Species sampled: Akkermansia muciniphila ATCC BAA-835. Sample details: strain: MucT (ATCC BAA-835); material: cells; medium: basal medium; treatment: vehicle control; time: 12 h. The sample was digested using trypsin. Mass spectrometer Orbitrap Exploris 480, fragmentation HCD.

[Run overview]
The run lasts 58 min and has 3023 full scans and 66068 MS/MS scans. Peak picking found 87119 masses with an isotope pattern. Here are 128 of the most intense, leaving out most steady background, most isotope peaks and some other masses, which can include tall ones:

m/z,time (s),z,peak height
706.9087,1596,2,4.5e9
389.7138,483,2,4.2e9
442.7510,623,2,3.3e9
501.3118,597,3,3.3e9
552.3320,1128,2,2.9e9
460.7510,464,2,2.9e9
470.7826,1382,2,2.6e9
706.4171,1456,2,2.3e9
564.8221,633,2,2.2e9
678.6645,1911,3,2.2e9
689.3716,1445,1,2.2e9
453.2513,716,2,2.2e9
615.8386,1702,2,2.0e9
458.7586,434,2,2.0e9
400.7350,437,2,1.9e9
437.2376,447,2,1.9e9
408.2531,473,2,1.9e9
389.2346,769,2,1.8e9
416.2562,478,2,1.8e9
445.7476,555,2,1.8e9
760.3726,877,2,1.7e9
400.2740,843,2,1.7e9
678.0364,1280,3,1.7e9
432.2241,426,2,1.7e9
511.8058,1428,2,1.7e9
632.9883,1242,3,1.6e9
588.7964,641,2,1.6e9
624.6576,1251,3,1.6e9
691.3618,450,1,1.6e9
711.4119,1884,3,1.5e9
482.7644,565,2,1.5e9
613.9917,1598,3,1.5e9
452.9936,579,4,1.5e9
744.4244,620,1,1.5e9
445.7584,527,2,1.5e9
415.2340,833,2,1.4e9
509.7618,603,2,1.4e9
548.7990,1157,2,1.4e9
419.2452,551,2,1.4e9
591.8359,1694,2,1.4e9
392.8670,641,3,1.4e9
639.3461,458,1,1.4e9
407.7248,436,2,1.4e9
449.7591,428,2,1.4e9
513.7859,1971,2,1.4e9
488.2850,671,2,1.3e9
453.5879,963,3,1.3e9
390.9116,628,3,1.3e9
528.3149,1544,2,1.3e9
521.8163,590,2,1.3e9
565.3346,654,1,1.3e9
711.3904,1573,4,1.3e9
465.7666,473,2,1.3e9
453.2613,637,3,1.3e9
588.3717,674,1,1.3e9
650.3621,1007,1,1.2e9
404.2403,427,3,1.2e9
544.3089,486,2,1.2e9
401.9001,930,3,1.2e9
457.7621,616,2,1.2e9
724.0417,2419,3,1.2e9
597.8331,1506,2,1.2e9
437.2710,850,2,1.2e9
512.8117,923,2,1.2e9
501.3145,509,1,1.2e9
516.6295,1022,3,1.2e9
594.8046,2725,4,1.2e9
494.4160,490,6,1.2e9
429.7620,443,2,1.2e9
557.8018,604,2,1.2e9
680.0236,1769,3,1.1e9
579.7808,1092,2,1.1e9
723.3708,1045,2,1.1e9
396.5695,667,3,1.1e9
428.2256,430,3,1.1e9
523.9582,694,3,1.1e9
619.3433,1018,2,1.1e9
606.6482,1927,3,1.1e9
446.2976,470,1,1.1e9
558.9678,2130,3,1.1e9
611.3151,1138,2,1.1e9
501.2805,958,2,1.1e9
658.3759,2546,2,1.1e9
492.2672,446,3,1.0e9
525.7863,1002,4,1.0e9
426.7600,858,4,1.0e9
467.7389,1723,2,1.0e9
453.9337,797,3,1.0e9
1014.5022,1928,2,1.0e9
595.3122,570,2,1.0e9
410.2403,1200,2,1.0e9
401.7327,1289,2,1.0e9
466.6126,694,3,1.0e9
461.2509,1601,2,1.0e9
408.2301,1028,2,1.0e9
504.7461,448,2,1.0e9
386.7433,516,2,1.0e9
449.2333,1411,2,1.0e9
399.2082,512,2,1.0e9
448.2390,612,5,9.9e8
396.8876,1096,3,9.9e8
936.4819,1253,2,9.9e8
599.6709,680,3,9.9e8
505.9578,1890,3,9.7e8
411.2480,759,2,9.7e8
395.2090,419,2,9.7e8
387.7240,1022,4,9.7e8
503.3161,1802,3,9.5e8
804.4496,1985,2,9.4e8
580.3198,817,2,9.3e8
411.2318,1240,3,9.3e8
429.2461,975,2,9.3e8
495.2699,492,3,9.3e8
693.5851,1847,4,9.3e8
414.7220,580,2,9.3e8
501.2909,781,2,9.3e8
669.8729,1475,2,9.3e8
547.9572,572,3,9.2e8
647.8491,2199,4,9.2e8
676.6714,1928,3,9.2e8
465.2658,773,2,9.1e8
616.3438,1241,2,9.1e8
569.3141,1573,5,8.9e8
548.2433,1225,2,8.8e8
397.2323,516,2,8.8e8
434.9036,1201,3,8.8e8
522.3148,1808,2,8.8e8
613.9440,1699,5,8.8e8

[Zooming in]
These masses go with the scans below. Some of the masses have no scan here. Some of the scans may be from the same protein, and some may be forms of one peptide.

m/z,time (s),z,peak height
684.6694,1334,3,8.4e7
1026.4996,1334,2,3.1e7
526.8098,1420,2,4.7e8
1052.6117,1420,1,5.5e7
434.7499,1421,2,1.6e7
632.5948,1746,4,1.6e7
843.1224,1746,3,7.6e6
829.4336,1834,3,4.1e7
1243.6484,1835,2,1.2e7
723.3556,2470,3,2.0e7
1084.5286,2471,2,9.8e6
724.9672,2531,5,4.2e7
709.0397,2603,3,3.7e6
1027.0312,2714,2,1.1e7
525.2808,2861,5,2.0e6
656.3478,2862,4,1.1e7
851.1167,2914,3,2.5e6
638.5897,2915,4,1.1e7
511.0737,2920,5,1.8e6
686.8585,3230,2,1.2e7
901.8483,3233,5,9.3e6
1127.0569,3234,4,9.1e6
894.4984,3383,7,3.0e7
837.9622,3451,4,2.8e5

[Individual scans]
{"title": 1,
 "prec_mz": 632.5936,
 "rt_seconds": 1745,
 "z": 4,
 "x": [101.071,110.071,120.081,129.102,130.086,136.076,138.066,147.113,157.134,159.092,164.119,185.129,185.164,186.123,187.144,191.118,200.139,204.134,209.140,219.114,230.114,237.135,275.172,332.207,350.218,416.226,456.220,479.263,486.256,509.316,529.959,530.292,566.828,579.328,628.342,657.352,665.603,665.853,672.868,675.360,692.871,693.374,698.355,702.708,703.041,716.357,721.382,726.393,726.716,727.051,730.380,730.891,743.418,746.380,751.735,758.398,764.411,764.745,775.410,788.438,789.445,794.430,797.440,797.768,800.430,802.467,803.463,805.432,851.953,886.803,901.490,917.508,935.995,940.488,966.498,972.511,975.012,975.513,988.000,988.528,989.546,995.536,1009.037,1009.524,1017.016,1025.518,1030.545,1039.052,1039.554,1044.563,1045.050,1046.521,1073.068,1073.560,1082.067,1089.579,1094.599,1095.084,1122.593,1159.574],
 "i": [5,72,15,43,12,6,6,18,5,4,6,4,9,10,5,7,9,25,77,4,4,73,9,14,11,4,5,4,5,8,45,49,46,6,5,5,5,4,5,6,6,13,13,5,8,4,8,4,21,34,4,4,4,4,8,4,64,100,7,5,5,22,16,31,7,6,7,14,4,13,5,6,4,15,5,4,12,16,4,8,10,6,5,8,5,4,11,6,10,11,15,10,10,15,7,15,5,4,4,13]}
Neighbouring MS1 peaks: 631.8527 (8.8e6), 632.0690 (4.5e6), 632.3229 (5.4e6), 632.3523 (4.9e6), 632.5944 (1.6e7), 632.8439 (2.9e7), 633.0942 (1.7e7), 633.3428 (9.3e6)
Peptide: HVITQFVDSRPDDRIGIVGFAGK
Confidence: 99%
Alternative assignments: -
Protein: von Willebrand factor type A (Amuc_1778, B2UMP0)
Interpreted peaks: Imm-Q at 101.071 | Imm-H at 110.071 | Imm-F at 120.081 | y(1)-H2O at 129.102 | y(1)-NH3 at 130.086 | y(1) at 147.113 | y(2)-H2O at 186.123 | FA-CO internal at 191.118 | y(2) at 204.134 | a(2) at 209.140 | FA internal at 219.114 | TQ internal at 230.114 | b(2) at 237.135 | y(3) at 275.172 | b(3)-H2O at 332.207 | b(3) at 350.218 | DSRP internal at 456.220 | y(5) at 479.263 | y(10)++ at 509.316 | y(15)+++ at 529.959 | y(15)+++ isotope at 530.292 | y(11)++ at 566.828 | b(5) at 579.328 | p-NH3++++ at 628.342 | y(13)++ at 672.868 | b(12)++ at 698.355 | b(19)+++ at 702.708 | b(19)+++ isotope at 703.041 | b(6) at 726.393 | y(20)+++ at 726.716 | y(20)+++ isotope at 727.051 | b(20)+++ at 751.735 | y(21)+++ at 764.411 | y(21)+++ isotope at 764.745 | b(21)+++ at 775.410 | y(15)++ at 794.430 | y(22)+++ at 797.440 | y(22)+++ isotope at 797.768 | y(16)++ at 851.953 | y(17)++ at 901.490 | b(8) at 940.488 | b(17)-H2O++ at 966.498 | y(18)++ at 975.012 | b(17)++ at 975.513 | y(19)++ at 1039.052 | y(19)++ isotope at 1039.554 | b(19)-H2O++ at 1044.563 | b(19)-NH3++ at 1045.050 | y(20)++ at 1089.579

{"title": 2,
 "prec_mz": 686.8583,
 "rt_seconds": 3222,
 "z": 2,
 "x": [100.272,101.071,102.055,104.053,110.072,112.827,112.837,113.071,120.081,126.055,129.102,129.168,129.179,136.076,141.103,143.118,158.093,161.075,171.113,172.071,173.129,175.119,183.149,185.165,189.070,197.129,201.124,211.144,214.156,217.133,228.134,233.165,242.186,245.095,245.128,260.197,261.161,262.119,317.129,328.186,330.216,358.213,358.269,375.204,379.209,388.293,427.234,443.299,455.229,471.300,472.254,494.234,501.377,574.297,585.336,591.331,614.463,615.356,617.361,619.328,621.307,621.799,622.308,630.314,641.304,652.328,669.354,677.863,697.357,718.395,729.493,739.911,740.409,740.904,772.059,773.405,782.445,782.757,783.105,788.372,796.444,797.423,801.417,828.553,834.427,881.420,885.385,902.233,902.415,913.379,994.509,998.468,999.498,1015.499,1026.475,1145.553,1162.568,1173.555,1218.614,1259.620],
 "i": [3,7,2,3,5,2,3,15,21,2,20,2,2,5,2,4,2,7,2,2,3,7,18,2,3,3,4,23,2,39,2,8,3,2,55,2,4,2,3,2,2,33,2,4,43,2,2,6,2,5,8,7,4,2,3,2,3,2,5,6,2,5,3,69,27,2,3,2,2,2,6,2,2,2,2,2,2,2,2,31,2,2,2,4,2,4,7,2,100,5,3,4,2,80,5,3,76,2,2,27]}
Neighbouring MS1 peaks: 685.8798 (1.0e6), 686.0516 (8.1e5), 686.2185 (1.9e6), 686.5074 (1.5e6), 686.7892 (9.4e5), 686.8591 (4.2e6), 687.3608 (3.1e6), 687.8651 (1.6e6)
Peptide: IPFINFFDGFR
Confidence: 99%
Alternative assignments: -
Protein: Pyruvate flavodoxin/ferredoxin oxidoreductase domain protein (Amuc_0799, B2UQ98)
Interpreted peaks: Imm-F at 120.081 | y(1)-NH3 at 158.093 | y(1) at 175.119 | a(2) at 183.149 | b(2) at 211.144 | PF-CO internal at 217.133 | IN internal at 228.134 | FI-CO internal at 233.165 | PF internal at 245.128 | FI internal at 261.161 | NF internal at 262.119 | a(3) at 330.216 | b(3) at 358.213 | FIN internal at 375.204 | y(3) at 379.209 | a(4) at 443.299 | b(4) at 471.300 | PFIN internal at 472.254 | y(4) at 494.234 | b(5) at 585.336 | PFINF internal at 619.328 | y(10)-H2O++ at 621.307 | y(10)-NH3++ at 621.799 | y(10)++ at 630.314 | y(5) at 641.304 | y(6) at 788.372 | y(7)-NH3 at 885.385 | y(7) at 902.415 | b(8) at 994.509 | y(8)-NH3 at 998.468 | y(8) at 1015.499 | y(9) at 1162.568 | y(10) at 1259.620

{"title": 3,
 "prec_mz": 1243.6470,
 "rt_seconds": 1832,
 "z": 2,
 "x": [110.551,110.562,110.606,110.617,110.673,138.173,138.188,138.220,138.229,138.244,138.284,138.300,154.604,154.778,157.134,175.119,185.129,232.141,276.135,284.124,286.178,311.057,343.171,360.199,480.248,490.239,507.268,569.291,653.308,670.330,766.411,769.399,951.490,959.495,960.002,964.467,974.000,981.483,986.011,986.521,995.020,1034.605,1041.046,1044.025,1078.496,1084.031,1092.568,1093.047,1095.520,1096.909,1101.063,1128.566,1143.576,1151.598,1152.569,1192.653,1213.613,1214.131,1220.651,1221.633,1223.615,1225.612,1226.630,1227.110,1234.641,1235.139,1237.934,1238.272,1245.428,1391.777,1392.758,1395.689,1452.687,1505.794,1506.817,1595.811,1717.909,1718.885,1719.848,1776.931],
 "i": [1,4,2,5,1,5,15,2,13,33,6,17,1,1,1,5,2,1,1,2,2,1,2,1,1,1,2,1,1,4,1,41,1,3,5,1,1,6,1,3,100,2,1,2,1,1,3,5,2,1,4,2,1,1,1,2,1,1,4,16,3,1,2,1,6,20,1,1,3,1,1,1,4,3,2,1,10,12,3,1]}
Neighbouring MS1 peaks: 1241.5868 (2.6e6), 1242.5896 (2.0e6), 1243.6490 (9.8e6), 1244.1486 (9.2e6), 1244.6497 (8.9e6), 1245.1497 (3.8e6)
Peptide: ALTPDAPVLRGTAQNPDVYFQGR
Confidence: 99%
Alternative assignments: -
Protein: Pyruvate flavodoxin/ferredoxin oxidoreductase domain protein (Amuc_0799, B2UQ98)
Interpreted peaks: a(2) at 157.134 | y(1) at 175.119 | b(2) at 185.129 | y(2) at 232.141 | FQ internal at 276.135 | PDA internal at 284.124 | b(3) at 286.178 | y(3)-NH3 at 343.171 | y(3) at 360.199 | b(5)-H2O at 480.248 | y(4)-NH3 at 490.239 | y(4) at 507.268 | b(6) at 569.291 | y(5)-NH3 at 653.308 | y(5) at 670.330 | y(6) at 769.399 | y(17)++ at 959.495 | y(17)++ isotope at 960.002 | y(8)-NH3 at 964.467 | y(8) at 981.483 | y(18)-H2O++ at 986.011 | y(18)-NH3++ at 986.521 | y(18)++ at 995.020 | b(10) at 1034.605 | y(19)-NH3++ at 1044.025 | y(9)-NH3 at 1078.496 | y(9) at 1095.520 | y(20)++ at 1101.063 | y(21)++ at 1151.598 | b(12) at 1192.653 | p-H2O++ at 1234.641 | p-NH3++ at 1235.139 | b(14) at 1391.777 | y(12) at 1395.689 | y(13) at 1452.687 | b(15) at 1505.794 | b(17) at 1717.909

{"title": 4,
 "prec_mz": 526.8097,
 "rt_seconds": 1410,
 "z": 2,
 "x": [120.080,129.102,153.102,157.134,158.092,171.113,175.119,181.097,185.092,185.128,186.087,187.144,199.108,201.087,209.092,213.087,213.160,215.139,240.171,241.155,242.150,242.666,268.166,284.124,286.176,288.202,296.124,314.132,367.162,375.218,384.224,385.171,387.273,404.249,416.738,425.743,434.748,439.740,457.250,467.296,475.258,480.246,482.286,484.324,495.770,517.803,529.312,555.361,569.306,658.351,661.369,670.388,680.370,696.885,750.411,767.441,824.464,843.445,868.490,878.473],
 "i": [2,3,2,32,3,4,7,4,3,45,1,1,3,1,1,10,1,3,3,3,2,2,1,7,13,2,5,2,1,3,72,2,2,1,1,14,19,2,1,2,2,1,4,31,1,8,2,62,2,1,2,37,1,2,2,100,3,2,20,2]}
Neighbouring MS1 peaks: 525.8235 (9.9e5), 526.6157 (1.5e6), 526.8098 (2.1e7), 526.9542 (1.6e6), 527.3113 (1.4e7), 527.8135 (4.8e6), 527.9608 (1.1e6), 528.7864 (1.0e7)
Relative to scan 3, this peptide measures about 1433.67 Da lighter. Shared peaks include that scan's b(2), b(3) and y(1). Moved by the same mass, divided by the ion's charge: scan 3's y(20)++ to 384.224 (y(7)++ here).
Peptide: ALTPDAPVLR
Confidence: 99%
Alternative assignments: -
Protein: Pyruvate flavodoxin/ferredoxin oxidoreductase domain protein (Amuc_0799, B2UQ98)
Interpreted peaks: a(2) at 157.134 | y(1)-NH3 at 158.092 | TP-CO internal at 171.113 | y(1) at 175.119 | TP-H2O internal at 181.097 | PD-CO internal at 185.092 | b(2) at 185.128 | LT-CO internal at 187.144 | TP internal at 199.108 | PD internal at 213.087 | VL internal at 213.160 | LT internal at 215.139 | b(3)-H2O at 268.166 | PDA internal at 284.124 | b(3) at 286.176 | y(2) at 288.202 | TPD-H2O internal at 296.124 | TPD internal at 314.132 | y(7)-H2O++ at 375.218 | y(7)++ at 384.224 | TPDA internal at 385.171 | y(3) at 387.273 | y(8)-H2O++ at 425.743 | y(8)++ at 434.748 | y(4)-NH3 at 467.296 | b(5)-H2O at 480.246 | y(9)-H2O++ at 482.286 | y(4) at 484.324 | p-H2O++ at 517.803 | y(5) at 555.361 | y(6) at 670.388 | y(7)-NH3 at 750.411 | y(7) at 767.441 | y(8) at 868.490

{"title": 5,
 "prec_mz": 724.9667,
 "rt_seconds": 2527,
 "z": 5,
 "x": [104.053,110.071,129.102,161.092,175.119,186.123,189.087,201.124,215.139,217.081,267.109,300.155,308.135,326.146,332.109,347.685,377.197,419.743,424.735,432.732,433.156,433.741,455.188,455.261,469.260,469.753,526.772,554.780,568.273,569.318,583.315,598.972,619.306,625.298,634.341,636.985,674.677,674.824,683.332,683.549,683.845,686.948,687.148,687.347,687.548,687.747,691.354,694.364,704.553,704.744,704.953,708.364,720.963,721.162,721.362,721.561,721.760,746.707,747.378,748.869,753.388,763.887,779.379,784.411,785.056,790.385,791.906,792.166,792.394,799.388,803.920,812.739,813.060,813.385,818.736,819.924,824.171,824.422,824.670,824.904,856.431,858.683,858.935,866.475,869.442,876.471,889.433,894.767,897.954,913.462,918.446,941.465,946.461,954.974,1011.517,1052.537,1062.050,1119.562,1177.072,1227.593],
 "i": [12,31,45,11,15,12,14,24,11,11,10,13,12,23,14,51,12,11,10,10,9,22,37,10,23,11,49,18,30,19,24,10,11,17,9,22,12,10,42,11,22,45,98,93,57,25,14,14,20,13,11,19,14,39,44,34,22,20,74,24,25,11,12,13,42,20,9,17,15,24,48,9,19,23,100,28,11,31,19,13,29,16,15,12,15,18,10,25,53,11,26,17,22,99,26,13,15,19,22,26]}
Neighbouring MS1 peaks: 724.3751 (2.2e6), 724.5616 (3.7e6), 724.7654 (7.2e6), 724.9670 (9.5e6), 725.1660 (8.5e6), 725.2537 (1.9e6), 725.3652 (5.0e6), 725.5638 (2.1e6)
Peptide: TSHEIGKIADITDDTLNGM[Oxidation]IKQEWVDSFRER
Confidence: 90%
Alternative assignments: -
Protein: a variant or close relative of Pyruvate flavodoxin/ferredoxin oxidoreductase domain protein (Amuc_0799, B2UQ98)
Interpreted peaks: Imm-M at 104.053 | Imm-H at 110.071 | a(2) at 161.092 | y(1) at 175.119 | b(2) at 189.087 | EIG internal at 300.155 | b(3)-H2O at 308.135 | b(3) at 326.146 | TDD internal at 332.109 | y(5)++ at 347.685 | b(7)++ at 377.197 | b(8)-H2O++ at 424.735 | TDDT internal at 433.156 | b(8)++ at 433.741 | b(4) at 455.188 | b(9)++ at 469.260 | b(10)++ at 526.772 | b(5) at 568.273 | b(11)++ at 583.315 | b(6) at 625.298 | y(29)^5 at 687.347 | y(29)^5 isotope at 687.548 | y(29)^5 2nd isotope at 687.747 | b(13)++ at 691.354 | y(5) at 694.364 | p-H2O^5 at 721.362 | p-NH3^5 at 721.561 | p-NH3^5 isotope at 721.760 | b(14)++ at 748.869 | b(7) at 753.388 | b(15)-H2O++ at 790.385 | b(15)++ at 799.388 | b(8) at 866.475 | b(18)++ at 941.465 | b(10) at 1052.537

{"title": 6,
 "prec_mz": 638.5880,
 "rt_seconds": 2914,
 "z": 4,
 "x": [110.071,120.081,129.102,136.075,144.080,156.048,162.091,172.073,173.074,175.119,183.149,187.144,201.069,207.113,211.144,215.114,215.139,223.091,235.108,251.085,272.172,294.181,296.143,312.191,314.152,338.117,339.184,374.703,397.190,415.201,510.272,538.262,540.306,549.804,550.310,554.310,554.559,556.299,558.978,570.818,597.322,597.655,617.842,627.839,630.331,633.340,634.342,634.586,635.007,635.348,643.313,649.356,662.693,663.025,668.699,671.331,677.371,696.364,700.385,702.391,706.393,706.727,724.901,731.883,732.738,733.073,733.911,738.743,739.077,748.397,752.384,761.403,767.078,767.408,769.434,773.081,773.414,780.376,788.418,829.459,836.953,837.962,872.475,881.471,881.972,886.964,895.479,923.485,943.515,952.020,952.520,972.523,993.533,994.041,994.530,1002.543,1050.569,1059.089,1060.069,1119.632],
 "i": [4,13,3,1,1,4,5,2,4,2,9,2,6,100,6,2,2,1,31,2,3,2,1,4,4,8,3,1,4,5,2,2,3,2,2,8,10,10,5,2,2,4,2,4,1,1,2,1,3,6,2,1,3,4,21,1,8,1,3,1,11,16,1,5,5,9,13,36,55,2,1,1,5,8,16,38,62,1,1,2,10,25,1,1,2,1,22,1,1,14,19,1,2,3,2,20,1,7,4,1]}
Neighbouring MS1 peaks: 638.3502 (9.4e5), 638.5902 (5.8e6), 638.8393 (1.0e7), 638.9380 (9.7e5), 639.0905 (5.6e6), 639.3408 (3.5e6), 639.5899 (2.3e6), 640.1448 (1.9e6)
Peptide: SFCPLTLDHALVNSIIRDFHPR
Confidence: 99%
Alternative assignments: -
Protein: von Willebrand factor type A (Amuc_1778, B2UMP0)
Interpreted peaks: Imm-H at 110.071 | Imm-F at 120.081 | CP-CO internal at 173.074 | y(1) at 175.119 | PL-CO internal at 183.149 | LT-CO internal at 187.144 | CP internal at 201.069 | a(2) at 207.113 | PL internal at 211.144 | LT internal at 215.139 | FC-CO internal at 223.091 | b(2) at 235.108 | FC internal at 251.085 | y(2) at 272.172 | PLT-H2O internal at 294.181 | PLT internal at 312.191 | CPL internal at 314.152 | b(3) at 338.117 | CPLT internal at 415.201 | PLTLD internal at 540.306 | y(19)++++ at 554.310 | y(19)++++ isotope at 554.559 | y(4) at 556.299 | y(14)+++ at 558.978 | y(9)++ at 570.818 | y(15)+++ at 597.322 | y(15)+++ isotope at 597.655 | y(10)++ at 627.839 | y(17)+++ at 668.699 | y(5) at 671.331 | y(11)++ at 677.371 | y(18)+++ at 706.393 | y(18)+++ isotope at 706.727 | y(12)++ at 733.911 | y(19)+++ at 738.743 | y(19)+++ isotope at 739.077 | y(13)++ at 769.434 | y(20)+++ at 773.081 | y(20)+++ isotope at 773.414 | y(14)-NH3++ at 829.459 | y(14)++ at 837.962 | y(15)-NH3++ at 886.964 | y(15)++ at 895.479 | y(7)-NH3 at 923.485 | y(16)-NH3++ at 943.515 | y(16)++ at 952.020 | y(16)++ isotope at 952.520 | y(17)-H2O++ at 993.533 | y(17)-NH3++ at 994.041 | y(17)++ at 1002.543 | y(18)-NH3++ at 1050.569 | y(18)++ at 1059.089

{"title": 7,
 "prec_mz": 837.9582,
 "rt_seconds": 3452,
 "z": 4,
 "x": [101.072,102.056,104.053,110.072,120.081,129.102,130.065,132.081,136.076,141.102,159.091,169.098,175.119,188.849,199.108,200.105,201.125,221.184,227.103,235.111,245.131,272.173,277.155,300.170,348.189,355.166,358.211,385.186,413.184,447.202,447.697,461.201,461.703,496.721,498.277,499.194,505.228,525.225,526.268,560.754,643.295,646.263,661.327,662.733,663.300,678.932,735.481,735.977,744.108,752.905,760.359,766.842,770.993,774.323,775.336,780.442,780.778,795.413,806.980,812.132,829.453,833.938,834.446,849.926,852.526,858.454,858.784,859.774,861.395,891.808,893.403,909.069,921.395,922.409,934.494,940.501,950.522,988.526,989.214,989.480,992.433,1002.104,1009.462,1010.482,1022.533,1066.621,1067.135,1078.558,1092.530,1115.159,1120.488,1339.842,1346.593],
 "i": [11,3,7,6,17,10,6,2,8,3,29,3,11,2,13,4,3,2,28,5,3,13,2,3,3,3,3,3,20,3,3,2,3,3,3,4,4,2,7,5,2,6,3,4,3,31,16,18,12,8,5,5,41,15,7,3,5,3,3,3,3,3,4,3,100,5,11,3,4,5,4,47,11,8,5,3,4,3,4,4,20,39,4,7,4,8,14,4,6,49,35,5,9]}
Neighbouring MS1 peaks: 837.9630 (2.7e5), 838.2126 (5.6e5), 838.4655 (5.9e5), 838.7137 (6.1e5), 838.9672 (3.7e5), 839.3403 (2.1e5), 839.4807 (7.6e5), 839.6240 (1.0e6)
Peptide: MTEHFQFAQPEWLYALPFILCLIILRR
Confidence: 90%
Alternative assignments: -
Protein: von Willebrand factor type A (Amuc_1778, B2UMP0)
Interpreted peaks: Imm-Q at 101.072 | Imm-E at 102.056 | Imm-M at 104.053 | Imm-H at 110.072 | Imm-F at 120.081 | Imm-Y at 136.076 | Imm-W at 159.091 | y(1) at 175.119 | PE-CO internal at 199.108 | AQ internal at 200.105 | PE internal at 227.103 | YA internal at 235.111 | PF internal at 245.131 | LY internal at 277.155 | WL internal at 300.170 | LPF internal at 358.211 | PEW internal at 413.184 | b(7)++ at 461.201 | b(8)++ at 496.721 | b(4) at 499.194 | PEWL internal at 526.268 | b(9)++ at 560.754 | b(5) at 646.263 | y(11)++ at 678.932 | y(12)++ at 735.481 | y(12)++ isotope at 735.977 | b(12)++ at 766.842 | y(13)++ at 770.993 | b(6) at 774.323 | y(14)++ at 852.526 | a(7) at 893.403 | y(15)++ at 909.069 | b(7) at 921.395 | b(8) at 992.433 | y(16)++ at 1002.104 | y(17)++ at 1066.621 | y(18)++ at 1115.159 | b(9) at 1120.488 | y(11)-NH3 at 1339.842 | b(11) at 1346.593

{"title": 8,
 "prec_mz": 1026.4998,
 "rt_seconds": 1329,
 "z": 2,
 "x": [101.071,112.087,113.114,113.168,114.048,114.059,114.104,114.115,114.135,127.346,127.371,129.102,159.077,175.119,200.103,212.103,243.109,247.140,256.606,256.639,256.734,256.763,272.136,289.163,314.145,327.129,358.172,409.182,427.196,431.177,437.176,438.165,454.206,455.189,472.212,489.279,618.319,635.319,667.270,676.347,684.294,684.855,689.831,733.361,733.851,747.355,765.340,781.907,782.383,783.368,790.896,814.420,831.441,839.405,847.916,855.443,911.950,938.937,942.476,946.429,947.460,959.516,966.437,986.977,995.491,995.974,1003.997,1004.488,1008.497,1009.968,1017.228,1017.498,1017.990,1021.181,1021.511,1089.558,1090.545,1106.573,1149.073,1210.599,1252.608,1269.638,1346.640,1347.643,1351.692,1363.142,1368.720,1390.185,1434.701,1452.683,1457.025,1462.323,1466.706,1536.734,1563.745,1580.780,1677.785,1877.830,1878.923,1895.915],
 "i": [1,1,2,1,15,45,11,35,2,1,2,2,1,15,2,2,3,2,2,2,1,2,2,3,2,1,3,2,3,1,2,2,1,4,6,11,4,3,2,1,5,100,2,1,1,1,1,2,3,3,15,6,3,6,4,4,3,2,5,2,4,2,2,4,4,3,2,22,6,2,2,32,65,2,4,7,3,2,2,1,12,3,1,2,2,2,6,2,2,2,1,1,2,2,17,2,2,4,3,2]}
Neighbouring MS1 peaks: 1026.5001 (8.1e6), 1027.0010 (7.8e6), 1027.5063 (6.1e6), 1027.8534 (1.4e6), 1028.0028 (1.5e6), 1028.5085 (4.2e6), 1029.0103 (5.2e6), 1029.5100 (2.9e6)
Peptide: GTAQNPDVYFQGRETVNR
Confidence: 99%
Alternative assignments: -
Protein: Pyruvate flavodoxin/ferredoxin oxidoreductase domain protein (Amuc_0799, B2UQ98)
Interpreted peaks: Imm-Q at 101.071 | Imm-R-NH3 at 112.087 | b(2) at 159.077 | y(1) at 175.119 | AQ internal at 200.103 | b(3)-H2O at 212.103 | QN internal at 243.109 | y(2)-NH3 at 272.136 | y(2) at 289.163 | AQN internal at 314.145 | NPD internal at 327.129 | b(4) at 358.172 | b(5)-H2O at 454.206 | b(5)-NH3 at 455.189 | b(5) at 472.212 | y(4) at 489.279 | y(5) at 618.319 | y(10)++ at 635.319 | b(7)-NH3 at 667.270 | y(11)-NH3++ at 676.347 | b(7) at 684.294 | y(11)++ at 684.855 | y(12)-H2O++ at 733.361 | y(12)-NH3++ at 733.851 | b(8)-H2O at 765.340 | y(13)-NH3++ at 782.383 | b(8) at 783.368 | y(13)++ at 790.896 | y(7)-NH3 at 814.420 | y(7) at 831.441 | y(14)-NH3++ at 839.405 | y(14)++ at 847.916 | y(15)++ at 911.950 | y(16)-NH3++ at 938.937 | y(8)-NH3 at 942.476 | b(9) at 946.429 | y(16)++ at 947.460 | y(8) at 959.516 | p-H2O++ at 1017.498 | p-NH3++ at 1017.990 | y(9)-NH3 at 1089.558 | y(9) at 1106.573 | y(10)-NH3 at 1252.608 | y(10) at 1269.638 | y(11)-NH3 at 1351.692 | y(11) at 1368.720 | b(13) at 1434.701 | y(12)-NH3 at 1466.706 | b(14) at 1563.745 | y(13) at 1580.780 | y(14)-NH3 at 1677.785

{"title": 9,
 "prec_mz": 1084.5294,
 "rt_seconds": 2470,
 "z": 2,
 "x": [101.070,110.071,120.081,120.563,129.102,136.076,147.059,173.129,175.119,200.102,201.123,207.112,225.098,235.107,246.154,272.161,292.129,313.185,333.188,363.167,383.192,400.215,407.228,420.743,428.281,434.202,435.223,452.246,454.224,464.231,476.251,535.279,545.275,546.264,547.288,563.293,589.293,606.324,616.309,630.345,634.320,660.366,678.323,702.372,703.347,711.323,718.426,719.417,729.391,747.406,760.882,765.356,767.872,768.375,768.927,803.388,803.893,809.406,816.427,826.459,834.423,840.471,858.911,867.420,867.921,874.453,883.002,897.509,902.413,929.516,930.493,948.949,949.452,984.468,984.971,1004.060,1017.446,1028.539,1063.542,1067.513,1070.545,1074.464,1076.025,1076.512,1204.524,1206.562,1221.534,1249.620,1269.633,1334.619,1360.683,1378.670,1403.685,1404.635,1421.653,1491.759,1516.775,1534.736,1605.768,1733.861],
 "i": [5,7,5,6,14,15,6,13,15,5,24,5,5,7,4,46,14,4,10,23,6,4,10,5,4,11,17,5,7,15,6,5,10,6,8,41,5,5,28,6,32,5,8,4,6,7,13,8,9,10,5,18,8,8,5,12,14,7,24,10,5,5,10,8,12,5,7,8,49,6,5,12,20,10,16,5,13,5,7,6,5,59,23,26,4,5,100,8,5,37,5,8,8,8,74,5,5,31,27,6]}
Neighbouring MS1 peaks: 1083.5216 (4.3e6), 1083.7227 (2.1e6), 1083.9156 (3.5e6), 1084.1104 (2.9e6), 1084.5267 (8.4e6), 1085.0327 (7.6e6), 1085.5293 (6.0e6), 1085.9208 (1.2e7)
Peptide: SLAYQALSIFGDHSDVMSAR
Confidence: 99%
Alternative assignments: -
Protein: Pyruvate flavodoxin/ferredoxin oxidoreductase domain protein (Amuc_0799, B2UQ98)
Interpreted peaks: Imm-Q at 101.070 | Imm-H at 110.071 | Imm-F at 120.081 | Imm-Y at 136.076 | a(2) at 173.129 | y(1) at 175.119 | QA internal at 200.102 | b(2) at 201.123 | AY-CO internal at 207.112 | HS internal at 225.098 | AY internal at 235.107 | y(2) at 246.154 | b(3) at 272.161 | YQ internal at 292.129 | QAL internal at 313.185 | y(3) at 333.188 | AYQ internal at 363.167 | a(4) at 407.228 | AYQA internal at 434.202 | b(4) at 435.223 | y(4) at 464.231 | LAYQ internal at 476.251 | b(5)-H2O at 545.275 | b(5)-NH3 at 546.264 | a(6) at 606.324 | b(6)-H2O at 616.309 | b(6) at 634.320 | y(6) at 678.323 | y(13)++ at 711.323 | b(7)-H2O at 729.391 | b(7) at 747.406 | y(7) at 765.356 | y(14)++ at 767.872 | y(14)++ isotope at 768.375 | b(15)++ at 803.388 | b(15)++ isotope at 803.893 | b(8)-H2O at 816.427 | y(16)-NH3++ at 858.911 | y(16)++ at 867.420 | y(16)++ isotope at 867.921 | y(8) at 902.413 | b(9)-H2O at 929.516 | b(9)-NH3 at 930.493 | y(17)++ at 948.949 | y(17)++ isotope at 949.452 | y(18)++ at 984.468 | y(18)++ isotope at 984.971 | y(9) at 1017.446 | y(10) at 1074.464 | p-NH3++ at 1076.025 | y(11) at 1221.534 | b(12)-NH3 at 1249.620 | y(12) at 1334.619 | b(13) at 1403.685 | y(13)-NH3 at 1404.635 | y(13) at 1421.653 | y(14) at 1534.736 | b(15) at 1605.768

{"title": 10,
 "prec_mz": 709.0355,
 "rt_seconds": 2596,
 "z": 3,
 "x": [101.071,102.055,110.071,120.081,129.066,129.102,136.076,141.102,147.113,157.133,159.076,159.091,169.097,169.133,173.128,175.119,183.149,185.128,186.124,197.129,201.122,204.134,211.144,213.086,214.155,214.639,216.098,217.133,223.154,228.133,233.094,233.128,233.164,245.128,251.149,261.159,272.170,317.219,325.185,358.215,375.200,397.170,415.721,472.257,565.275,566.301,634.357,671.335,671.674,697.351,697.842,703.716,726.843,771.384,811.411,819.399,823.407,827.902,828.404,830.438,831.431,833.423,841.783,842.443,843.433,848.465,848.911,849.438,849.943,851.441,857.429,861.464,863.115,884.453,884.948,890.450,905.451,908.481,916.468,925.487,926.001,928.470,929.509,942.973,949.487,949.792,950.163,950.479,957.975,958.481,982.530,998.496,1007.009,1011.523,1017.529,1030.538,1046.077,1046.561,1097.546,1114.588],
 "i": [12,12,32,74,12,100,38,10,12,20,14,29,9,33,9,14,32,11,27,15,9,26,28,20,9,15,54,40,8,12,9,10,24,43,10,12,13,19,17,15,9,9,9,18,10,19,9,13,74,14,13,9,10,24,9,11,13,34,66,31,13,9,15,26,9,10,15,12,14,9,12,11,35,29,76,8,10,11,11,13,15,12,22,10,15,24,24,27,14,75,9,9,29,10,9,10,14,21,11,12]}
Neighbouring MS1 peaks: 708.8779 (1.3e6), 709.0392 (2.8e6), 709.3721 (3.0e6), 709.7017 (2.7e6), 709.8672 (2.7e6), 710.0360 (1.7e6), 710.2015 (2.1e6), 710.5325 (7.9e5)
Peptide: IPFINFFDGFRTSHEIGK
Confidence: 90%
Alternative assignments: -
Protein: Pyruvate flavodoxin/ferredoxin oxidoreductase domain protein (Amuc_0799, B2UQ98)
Interpreted peaks: Imm-E at 102.055 | Imm-H at 110.071 | Imm-F at 120.081 | y(1)-H2O at 129.102 | y(1) at 147.113 | a(2) at 183.149 | y(2)-H2O at 186.124 | y(2) at 204.134 | b(2) at 211.144 | y(3) at 317.219 | b(3) at 358.215 | y(10)++ at 566.301 | y(12)++ at 697.351 | y(14)-NH3++ at 819.399 | y(14)++ at 827.902 | y(14)++ isotope at 828.404 | b(7)-H2O at 861.464 | y(15)++ at 884.453 | y(16)++ at 957.975

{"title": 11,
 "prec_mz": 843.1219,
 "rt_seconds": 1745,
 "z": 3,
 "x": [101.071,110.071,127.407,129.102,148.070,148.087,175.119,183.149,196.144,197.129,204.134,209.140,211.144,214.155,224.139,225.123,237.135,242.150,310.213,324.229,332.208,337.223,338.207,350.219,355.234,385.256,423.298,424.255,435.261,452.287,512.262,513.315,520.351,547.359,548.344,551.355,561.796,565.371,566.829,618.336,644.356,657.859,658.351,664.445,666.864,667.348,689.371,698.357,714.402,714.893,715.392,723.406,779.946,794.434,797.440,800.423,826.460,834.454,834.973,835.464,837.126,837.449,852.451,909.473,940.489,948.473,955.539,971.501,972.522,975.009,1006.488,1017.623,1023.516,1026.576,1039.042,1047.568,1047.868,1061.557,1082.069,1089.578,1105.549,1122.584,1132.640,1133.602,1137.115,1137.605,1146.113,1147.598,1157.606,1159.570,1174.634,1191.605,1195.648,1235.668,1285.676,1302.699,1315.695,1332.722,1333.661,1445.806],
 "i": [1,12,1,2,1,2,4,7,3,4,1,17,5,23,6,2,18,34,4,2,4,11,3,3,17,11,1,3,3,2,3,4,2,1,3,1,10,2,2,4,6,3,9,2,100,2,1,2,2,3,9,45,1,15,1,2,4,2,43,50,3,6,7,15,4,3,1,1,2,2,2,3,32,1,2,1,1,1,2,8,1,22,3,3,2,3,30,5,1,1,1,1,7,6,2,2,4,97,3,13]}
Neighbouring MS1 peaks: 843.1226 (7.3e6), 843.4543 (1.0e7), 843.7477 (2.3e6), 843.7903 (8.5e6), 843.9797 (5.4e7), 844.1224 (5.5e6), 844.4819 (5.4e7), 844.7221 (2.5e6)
Same neutral mass as scan 1, at another charge and at about the same time. Recurring here: that scan's b(8), b(12)++, y(2), y(11)++, y(15)++, y(18)++, y(19)++ and y(20)++.
Peptide: HVITQFVDSRPDDRIGIVGFAGK
Confidence: 90%
Alternative assignments: -
Protein: von Willebrand factor type A (Amuc_1778, B2UMP0)
Interpreted peaks: Imm-Q at 101.071 | Imm-H at 110.071 | y(1)-H2O at 129.102 | y(2) at 204.134 | a(2) at 209.140 | b(2) at 237.135 | b(3)-H2O at 332.208 | b(3) at 350.219 | y(11)++ at 566.829 | b(12)++ at 698.357 | y(15)++ at 794.434 | p-H2O+++ at 837.126 | p-NH3+++ at 837.449 | b(8) at 940.489 | y(18)++ at 975.009 | y(10) at 1017.623 | y(19)++ at 1039.042 | y(20)++ at 1089.578 | y(11) at 1132.640 | y(21)-H2O++ at 1137.115 | y(21)-NH3++ at 1137.605 | y(21)++ at 1146.113 | y(22)++ at 1195.648
Looks chimeric with: QILPIVNGHAMQPLR (2+, m/z 843.99): y(1) at 175.119 | b(2) at 242.150 | b(3) at 355.234 | y(3) at 385.256 | b(4) at 452.287 | y(4) at 513.315 | b(5) at 565.371 | y(5) at 644.356 | y(6) at 715.392 | y(7) at 852.451 | y(8) at 909.473 | y(9) at 1023.516 | y(10) at 1122.584 | b(11) at 1174.634 | y(11) at 1235.668 | b(12) at 1302.699 | y(12) at 1332.722 | y(13) at 1445.806

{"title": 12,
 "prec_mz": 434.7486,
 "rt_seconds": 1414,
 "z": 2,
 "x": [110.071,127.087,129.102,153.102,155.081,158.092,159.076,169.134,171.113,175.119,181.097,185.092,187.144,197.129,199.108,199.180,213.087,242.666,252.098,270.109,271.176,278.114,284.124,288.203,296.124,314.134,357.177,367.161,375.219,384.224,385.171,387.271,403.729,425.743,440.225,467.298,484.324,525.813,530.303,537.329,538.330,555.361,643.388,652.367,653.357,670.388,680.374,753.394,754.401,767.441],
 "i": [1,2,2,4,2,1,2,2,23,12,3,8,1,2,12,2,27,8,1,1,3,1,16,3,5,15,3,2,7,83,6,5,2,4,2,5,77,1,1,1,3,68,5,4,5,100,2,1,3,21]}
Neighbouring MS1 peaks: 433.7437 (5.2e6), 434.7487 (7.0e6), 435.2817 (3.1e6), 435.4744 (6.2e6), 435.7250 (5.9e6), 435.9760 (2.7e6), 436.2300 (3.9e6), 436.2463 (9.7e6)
Against scan 4, this peptide measures about 184.12 Da lighter. The two peak together, so the shorter may have broken off the longer in the ion source. Recurring here: scan 4's y(1), y(2), y(3), y(4), y(5), y(6), y(7) and y(7)++.
Peptide: TPDAPVLR
Confidence: 99%
Alternative assignments: -
Protein: Pyruvate flavodoxin/ferredoxin oxidoreductase domain protein (Amuc_0799, B2UQ98)
Interpreted peaks: y(1)-NH3 at 158.092 | PV-CO internal at 169.134 | a(2) at 171.113 | y(1) at 175.119 | b(2)-H2O at 181.097 | PD-CO internal at 185.092 | PV internal at 197.129 | b(2) at 199.108 | PD internal at 213.087 | y(4)++ at 242.666 | y(2)-NH3 at 271.176 | PDA internal at 284.124 | y(2) at 288.203 | b(3)-H2O at 296.124 | b(3) at 314.134 | a(4) at 357.177 | b(4)-H2O at 367.161 | y(7)-H2O++ at 375.219 | y(7)++ at 384.224 | b(4) at 385.171 | y(3) at 387.271 | p-H2O++ at 425.743 | y(4)-NH3 at 467.298 | y(4) at 484.324 | y(5)-NH3 at 538.330 | y(5) at 555.361 | y(6)-NH3 at 653.357 | y(6) at 670.388 | y(7) at 767.441

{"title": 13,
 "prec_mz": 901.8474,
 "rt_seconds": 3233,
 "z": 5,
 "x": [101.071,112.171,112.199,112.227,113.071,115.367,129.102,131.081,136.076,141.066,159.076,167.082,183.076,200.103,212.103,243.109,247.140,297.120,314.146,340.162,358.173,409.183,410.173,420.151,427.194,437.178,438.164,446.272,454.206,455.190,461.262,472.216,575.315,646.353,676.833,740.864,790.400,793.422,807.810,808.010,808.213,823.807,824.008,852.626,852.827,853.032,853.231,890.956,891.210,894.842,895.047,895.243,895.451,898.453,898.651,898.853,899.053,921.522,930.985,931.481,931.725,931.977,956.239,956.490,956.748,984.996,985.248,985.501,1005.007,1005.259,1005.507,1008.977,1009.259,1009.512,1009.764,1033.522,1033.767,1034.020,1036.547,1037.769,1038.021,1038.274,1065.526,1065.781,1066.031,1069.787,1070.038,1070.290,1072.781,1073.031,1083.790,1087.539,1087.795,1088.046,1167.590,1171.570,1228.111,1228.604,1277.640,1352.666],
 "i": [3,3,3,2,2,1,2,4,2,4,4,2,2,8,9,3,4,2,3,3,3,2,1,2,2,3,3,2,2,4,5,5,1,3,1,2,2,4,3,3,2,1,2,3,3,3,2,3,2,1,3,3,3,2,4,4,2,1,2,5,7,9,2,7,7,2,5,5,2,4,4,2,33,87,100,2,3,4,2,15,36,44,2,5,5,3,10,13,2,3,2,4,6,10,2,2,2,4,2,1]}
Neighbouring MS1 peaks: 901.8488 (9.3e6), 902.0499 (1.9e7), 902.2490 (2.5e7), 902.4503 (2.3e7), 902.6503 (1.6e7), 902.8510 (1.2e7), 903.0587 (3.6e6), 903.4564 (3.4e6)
Relative to scan 8, the neutral mass is about 2453.22 Da heavier. Shared peaks include that scan's b(2), b(4) and b(5).
Peptide: GTAQNPDVYFQGRETVNRFYEATPAIVQNAMDKFAELTGR
Confidence: 90%
Alternative assignments: -
Protein: Pyruvate flavodoxin/ferredoxin oxidoreductase domain protein (Amuc_0799, B2UQ98)
Interpreted peaks: Imm-Q at 101.071 | a(2) at 131.081 | Imm-Y at 136.076 | b(2)-H2O at 141.066 | b(2) at 159.076 | b(3)-H2O at 212.103 | b(4)-H2O at 340.162 | b(4) at 358.173 | y(4) at 446.272 | b(5)-H2O at 454.206 | b(5)-NH3 at 455.190 | y(8)++ at 461.262 | b(5) at 472.216 | y(5) at 575.315 | y(6) at 646.353 | y(12)++ at 676.833 | y(13)++ at 740.864 | y(14)++ at 790.400 | y(7) at 793.422 | y(8) at 921.522 | y(17)++ at 930.985 | b(18)-NH3++ at 1008.977 | y(9) at 1036.547 | y(20)-NH3++ at 1073.031 | y(10) at 1167.590 | y(22)-NH3++ at 1228.111 | y(22)-NH3++ isotope at 1228.604 | y(12) at 1352.666

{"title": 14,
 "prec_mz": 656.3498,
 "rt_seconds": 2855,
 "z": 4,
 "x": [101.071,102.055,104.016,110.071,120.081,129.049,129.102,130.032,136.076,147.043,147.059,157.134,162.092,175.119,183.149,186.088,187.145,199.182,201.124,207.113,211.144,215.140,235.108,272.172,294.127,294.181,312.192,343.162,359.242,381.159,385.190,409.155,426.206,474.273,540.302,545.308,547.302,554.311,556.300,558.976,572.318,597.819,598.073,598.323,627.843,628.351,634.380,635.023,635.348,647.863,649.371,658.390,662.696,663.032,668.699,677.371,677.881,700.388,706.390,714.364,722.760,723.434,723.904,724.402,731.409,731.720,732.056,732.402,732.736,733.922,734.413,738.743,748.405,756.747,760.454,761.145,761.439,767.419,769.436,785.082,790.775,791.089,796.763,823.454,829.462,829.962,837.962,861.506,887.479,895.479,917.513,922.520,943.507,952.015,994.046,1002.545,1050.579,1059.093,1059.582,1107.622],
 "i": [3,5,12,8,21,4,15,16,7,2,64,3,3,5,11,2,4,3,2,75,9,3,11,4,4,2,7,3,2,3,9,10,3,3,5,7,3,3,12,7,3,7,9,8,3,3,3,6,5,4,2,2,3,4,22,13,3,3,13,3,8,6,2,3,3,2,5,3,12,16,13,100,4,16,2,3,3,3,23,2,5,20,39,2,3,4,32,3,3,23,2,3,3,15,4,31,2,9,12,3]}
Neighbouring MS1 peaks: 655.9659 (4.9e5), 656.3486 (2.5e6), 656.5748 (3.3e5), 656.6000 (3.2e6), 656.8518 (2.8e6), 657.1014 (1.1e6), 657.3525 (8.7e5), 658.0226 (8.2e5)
Against scan 6, this peptide measures about 71.05 Da heavier. The peaks in common include that scan's y(15)++, y(16)++, y(17)++, y(17)+++, y(18)++, y(18)+++, y(19)+++ and y(19)++++. Moved by the same mass, divided by the ion's charge: scan 6's b(3) to 409.155, y(20)+++ to 796.763.
Peptide: SFC[Propionamide]PLTLDHALVNSIIRDFHPR
Confidence: 90%
Alternative assignments: -
Protein: von Willebrand factor type A (Amuc_1778, B2UMP0)
Interpreted peaks: Imm-H at 110.071 | Imm-F at 120.081 | y(1) at 175.119 | PL-CO internal at 183.149 | LT-CO internal at 187.145 | SI internal at 201.124 | a(2) at 207.113 | PL internal at 211.144 | LT internal at 215.140 | b(2) at 235.108 | y(2) at 272.172 | PLT-H2O internal at 294.181 | PLT internal at 312.192 | a(3) at 381.159 | C[Propionamide]PL internal at 385.190 | b(3) at 409.155 | PLTLD internal at 540.302 | y(19)++++ at 554.311 | y(4) at 556.300 | y(14)+++ at 558.976 | y(20)++++ at 597.819 | y(20)++++ isotope at 598.073 | y(20)++++ 2nd isotope at 598.323 | y(10)++ at 627.843 | y(16)+++ at 635.023 | y(17)+++ at 668.699 | y(11)++ at 677.371 | y(18)+++ at 706.390 | y(12)++ at 733.922 | y(19)+++ at 738.743 | y(13)++ at 769.436 | y(20)+++ at 796.763 | y(14)-NH3++ at 829.462 | y(14)-NH3++ isotope at 829.962 | y(14)++ at 837.962 | y(15)++ at 895.479 | y(16)-NH3++ at 943.507 | y(16)++ at 952.015 | y(17)-NH3++ at 994.046 | y(17)++ at 1002.545 | y(18)-NH3++ at 1050.579 | y(18)++ at 1059.093 | y(19)++ at 1107.622

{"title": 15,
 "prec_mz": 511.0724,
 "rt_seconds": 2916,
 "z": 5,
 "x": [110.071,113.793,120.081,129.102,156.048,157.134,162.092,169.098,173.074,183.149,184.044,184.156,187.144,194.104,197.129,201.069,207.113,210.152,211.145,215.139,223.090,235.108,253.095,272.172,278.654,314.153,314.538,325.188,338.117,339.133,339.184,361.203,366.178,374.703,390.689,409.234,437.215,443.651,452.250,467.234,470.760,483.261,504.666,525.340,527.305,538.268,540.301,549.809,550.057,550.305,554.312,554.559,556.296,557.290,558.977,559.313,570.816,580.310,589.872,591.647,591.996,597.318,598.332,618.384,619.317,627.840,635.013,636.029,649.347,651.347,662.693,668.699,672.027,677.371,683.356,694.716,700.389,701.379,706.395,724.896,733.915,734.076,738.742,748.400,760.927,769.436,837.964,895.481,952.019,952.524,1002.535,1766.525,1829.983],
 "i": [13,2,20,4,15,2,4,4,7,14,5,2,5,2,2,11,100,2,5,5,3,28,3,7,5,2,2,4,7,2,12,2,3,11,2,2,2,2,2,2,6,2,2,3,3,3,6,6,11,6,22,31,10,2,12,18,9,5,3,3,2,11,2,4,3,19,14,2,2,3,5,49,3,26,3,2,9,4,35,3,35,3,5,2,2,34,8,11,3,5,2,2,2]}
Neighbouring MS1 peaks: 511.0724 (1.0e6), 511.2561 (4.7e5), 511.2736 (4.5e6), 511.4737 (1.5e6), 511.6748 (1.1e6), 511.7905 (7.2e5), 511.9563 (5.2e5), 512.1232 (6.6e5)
Same neutral mass as scan 6, at another charge and at about the same time. Recurring here: that scan's y(14)+++, y(15)++, y(15)+++, y(16)++, y(17)++, y(17)+++, y(18)+++ and y(19)+++.
Peptide: SFCPLTLDHALVNSIIRDFHPR
Confidence: 99%
Alternative assignments: -
Protein: von Willebrand factor type A (Amuc_1778, B2UMP0)
Interpreted peaks: Imm-H at 110.071 | Imm-F at 120.081 | CP-CO internal at 173.074 | PL-CO internal at 183.149 | LT-CO internal at 187.144 | LT-H2O internal at 197.129 | CP internal at 201.069 | a(2) at 207.113 | PL internal at 211.145 | LT internal at 215.139 | b(2) at 235.108 | DH internal at 253.095 | y(2) at 272.172 | y(4)++ at 278.654 | CPL internal at 314.153 | b(3) at 338.117 | LDH internal at 366.178 | y(3) at 409.234 | LDHA internal at 437.215 | y(19)^5 at 443.651 | y(7)++ at 470.760 | y(8)++ at 527.305 | PLTLD internal at 540.301 | y(4) at 556.296 | y(14)+++ at 558.977 | y(14)+++ isotope at 559.313 | y(9)++ at 570.816 | y(15)+++ at 597.318 | y(10)-NH3++ at 619.317 | y(10)++ at 627.840 | y(16)+++ at 635.013 | y(17)+++ at 668.699 | y(11)++ at 677.371 | y(18)+++ at 706.395 | y(12)++ at 733.915 | y(19)+++ at 738.742 | y(13)-NH3++ at 760.927 | y(13)++ at 769.436 | y(14)++ at 837.964 | y(15)++ at 895.481 | y(16)++ at 952.019 | y(16)++ isotope at 952.524 | y(17)++ at 1002.535

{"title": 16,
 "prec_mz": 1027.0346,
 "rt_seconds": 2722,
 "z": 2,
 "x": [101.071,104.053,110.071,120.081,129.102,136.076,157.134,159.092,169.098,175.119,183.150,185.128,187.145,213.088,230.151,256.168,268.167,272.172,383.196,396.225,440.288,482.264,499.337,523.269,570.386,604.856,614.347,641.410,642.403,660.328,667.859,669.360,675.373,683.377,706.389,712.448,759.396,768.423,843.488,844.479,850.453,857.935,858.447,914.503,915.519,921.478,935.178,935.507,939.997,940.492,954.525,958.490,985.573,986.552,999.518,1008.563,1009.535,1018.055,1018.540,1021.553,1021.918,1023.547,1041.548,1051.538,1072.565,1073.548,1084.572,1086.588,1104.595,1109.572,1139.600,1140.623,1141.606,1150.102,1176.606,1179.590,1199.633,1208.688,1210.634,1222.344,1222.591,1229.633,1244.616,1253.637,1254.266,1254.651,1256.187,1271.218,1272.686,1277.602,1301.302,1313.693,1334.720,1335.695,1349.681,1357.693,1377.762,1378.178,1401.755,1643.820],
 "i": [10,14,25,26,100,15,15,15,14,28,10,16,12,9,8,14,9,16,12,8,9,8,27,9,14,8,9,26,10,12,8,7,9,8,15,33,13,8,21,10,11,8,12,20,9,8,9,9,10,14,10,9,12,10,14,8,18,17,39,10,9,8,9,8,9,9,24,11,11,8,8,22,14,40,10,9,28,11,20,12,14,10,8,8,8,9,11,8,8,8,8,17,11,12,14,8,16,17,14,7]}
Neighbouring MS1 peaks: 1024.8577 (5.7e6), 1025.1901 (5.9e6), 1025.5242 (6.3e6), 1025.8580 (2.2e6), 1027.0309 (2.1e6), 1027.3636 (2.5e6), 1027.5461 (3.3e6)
Peptide: not identified
Seems to contain ions of: ALAAGADLVMLGGLLAGTEESPGKVVHYQGR (3+, m/z 1027.55): y(1) at 175.119 | b(2) at 185.128 | b(3) at 256.168 | b(8) at 683.377 | y(8) at 986.552 | y(10) at 1140.623 | y(15) at 1643.820

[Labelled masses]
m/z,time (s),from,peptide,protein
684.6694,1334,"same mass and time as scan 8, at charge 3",GTAQNPDVYFQGRETVNR,Pyruvate flavodoxin/ferredoxin oxidoreductase domain protein (B2UQ98)
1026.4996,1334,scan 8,GTAQNPDVYFQGRETVNR,Pyruvate flavodoxin/ferredoxin oxidoreductase domain protein (B2UQ98)
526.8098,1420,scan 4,ALTPDAPVLR,Pyruvate flavodoxin/ferredoxin oxidoreductase domain protein (B2UQ98)
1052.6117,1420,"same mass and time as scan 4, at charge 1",ALTPDAPVLR,Pyruvate flavodoxin/ferredoxin oxidoreductase domain protein (B2UQ98)
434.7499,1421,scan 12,TPDAPVLR,Pyruvate flavodoxin/ferredoxin oxidoreductase domain protein (B2UQ98)
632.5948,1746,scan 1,HVITQFVDSRPDDRIGIVGFAGK,von Willebrand factor type A (B2UMP0)
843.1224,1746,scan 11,HVITQFVDSRPDDRIGIVGFAGK,von Willebrand factor type A (B2UMP0)
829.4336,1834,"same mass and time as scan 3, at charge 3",ALTPDAPVLRGTAQNPDVYFQGR,Pyruvate flavodoxin/ferredoxin oxidoreductase domain protein (B2UQ98)
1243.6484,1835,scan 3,ALTPDAPVLRGTAQNPDVYFQGR,Pyruvate flavodoxin/ferredoxin oxidoreductase domain protein (B2UQ98)
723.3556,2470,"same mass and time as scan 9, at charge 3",SLAYQALSIFGDHSDVMSAR,Pyruvate flavodoxin/ferredoxin oxidoreductase domain protein (B2UQ98)
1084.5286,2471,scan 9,SLAYQALSIFGDHSDVMSAR,Pyruvate flavodoxin/ferredoxin oxidoreductase domain protein (B2UQ98)
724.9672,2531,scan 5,TSHEIGKIADITDDTLNGM[Oxidation]IKQEWVDSFRER,a variant or close relative of Pyruvate flavodoxin/ferredoxin oxidoreductase domain protein (B2UQ98)
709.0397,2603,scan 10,IPFINFFDGFRTSHEIGK,Pyruvate flavodoxin/ferredoxin oxidoreductase domain protein (B2UQ98)
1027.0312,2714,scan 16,unassigned,-
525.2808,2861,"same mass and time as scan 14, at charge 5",SFC[Propionamide]PLTLDHALVNSIIRDFHPR,von Willebrand factor type A (B2UMP0)
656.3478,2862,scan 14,SFC[Propionamide]PLTLDHALVNSIIRDFHPR,von Willebrand factor type A (B2UMP0)
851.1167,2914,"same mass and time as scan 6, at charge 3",SFCPLTLDHALVNSIIRDFHPR,von Willebrand factor type A (B2UMP0)
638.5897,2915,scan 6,SFCPLTLDHALVNSIIRDFHPR,von Willebrand factor type A (B2UMP0)
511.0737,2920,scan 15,SFCPLTLDHALVNSIIRDFHPR,von Willebrand factor type A (B2UMP0)
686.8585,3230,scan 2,IPFINFFDGFR,Pyruvate flavodoxin/ferredoxin oxidoreductase domain protein (B2UQ98)
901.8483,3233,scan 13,GTAQNPDVYFQGRETVNRFYEATPAIVQNAMDKFAELTGR,Pyruvate flavodoxin/ferredoxin oxidoreductase domain protein (B2UQ98)
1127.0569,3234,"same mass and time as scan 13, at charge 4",GTAQNPDVYFQGRETVNRFYEATPAIVQNAMDKFAELTGR,Pyruvate flavodoxin/ferredoxin oxidoreductase domain protein (B2UQ98)
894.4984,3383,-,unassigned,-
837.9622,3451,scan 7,MTEHFQFAQPEWLYALPFILCLIILRR,von Willebrand factor type A (B2UMP0)

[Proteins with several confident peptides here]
- Scans 1, 6, 7, 11, 14 and 15: 3 peptides of von Willebrand factor type A (Amuc_1778, B2UMP0). These scans cover residues 1-27, 122-144 and 147-168 of its 328 residues.
- Scans 2, 3, 4, 5, 8, 9, 10, 12 and 13: 9 peptides of Pyruvate flavodoxin/ferredoxin oxidoreductase domain protein (Amuc_0799, B2UQ98) or of its close relatives.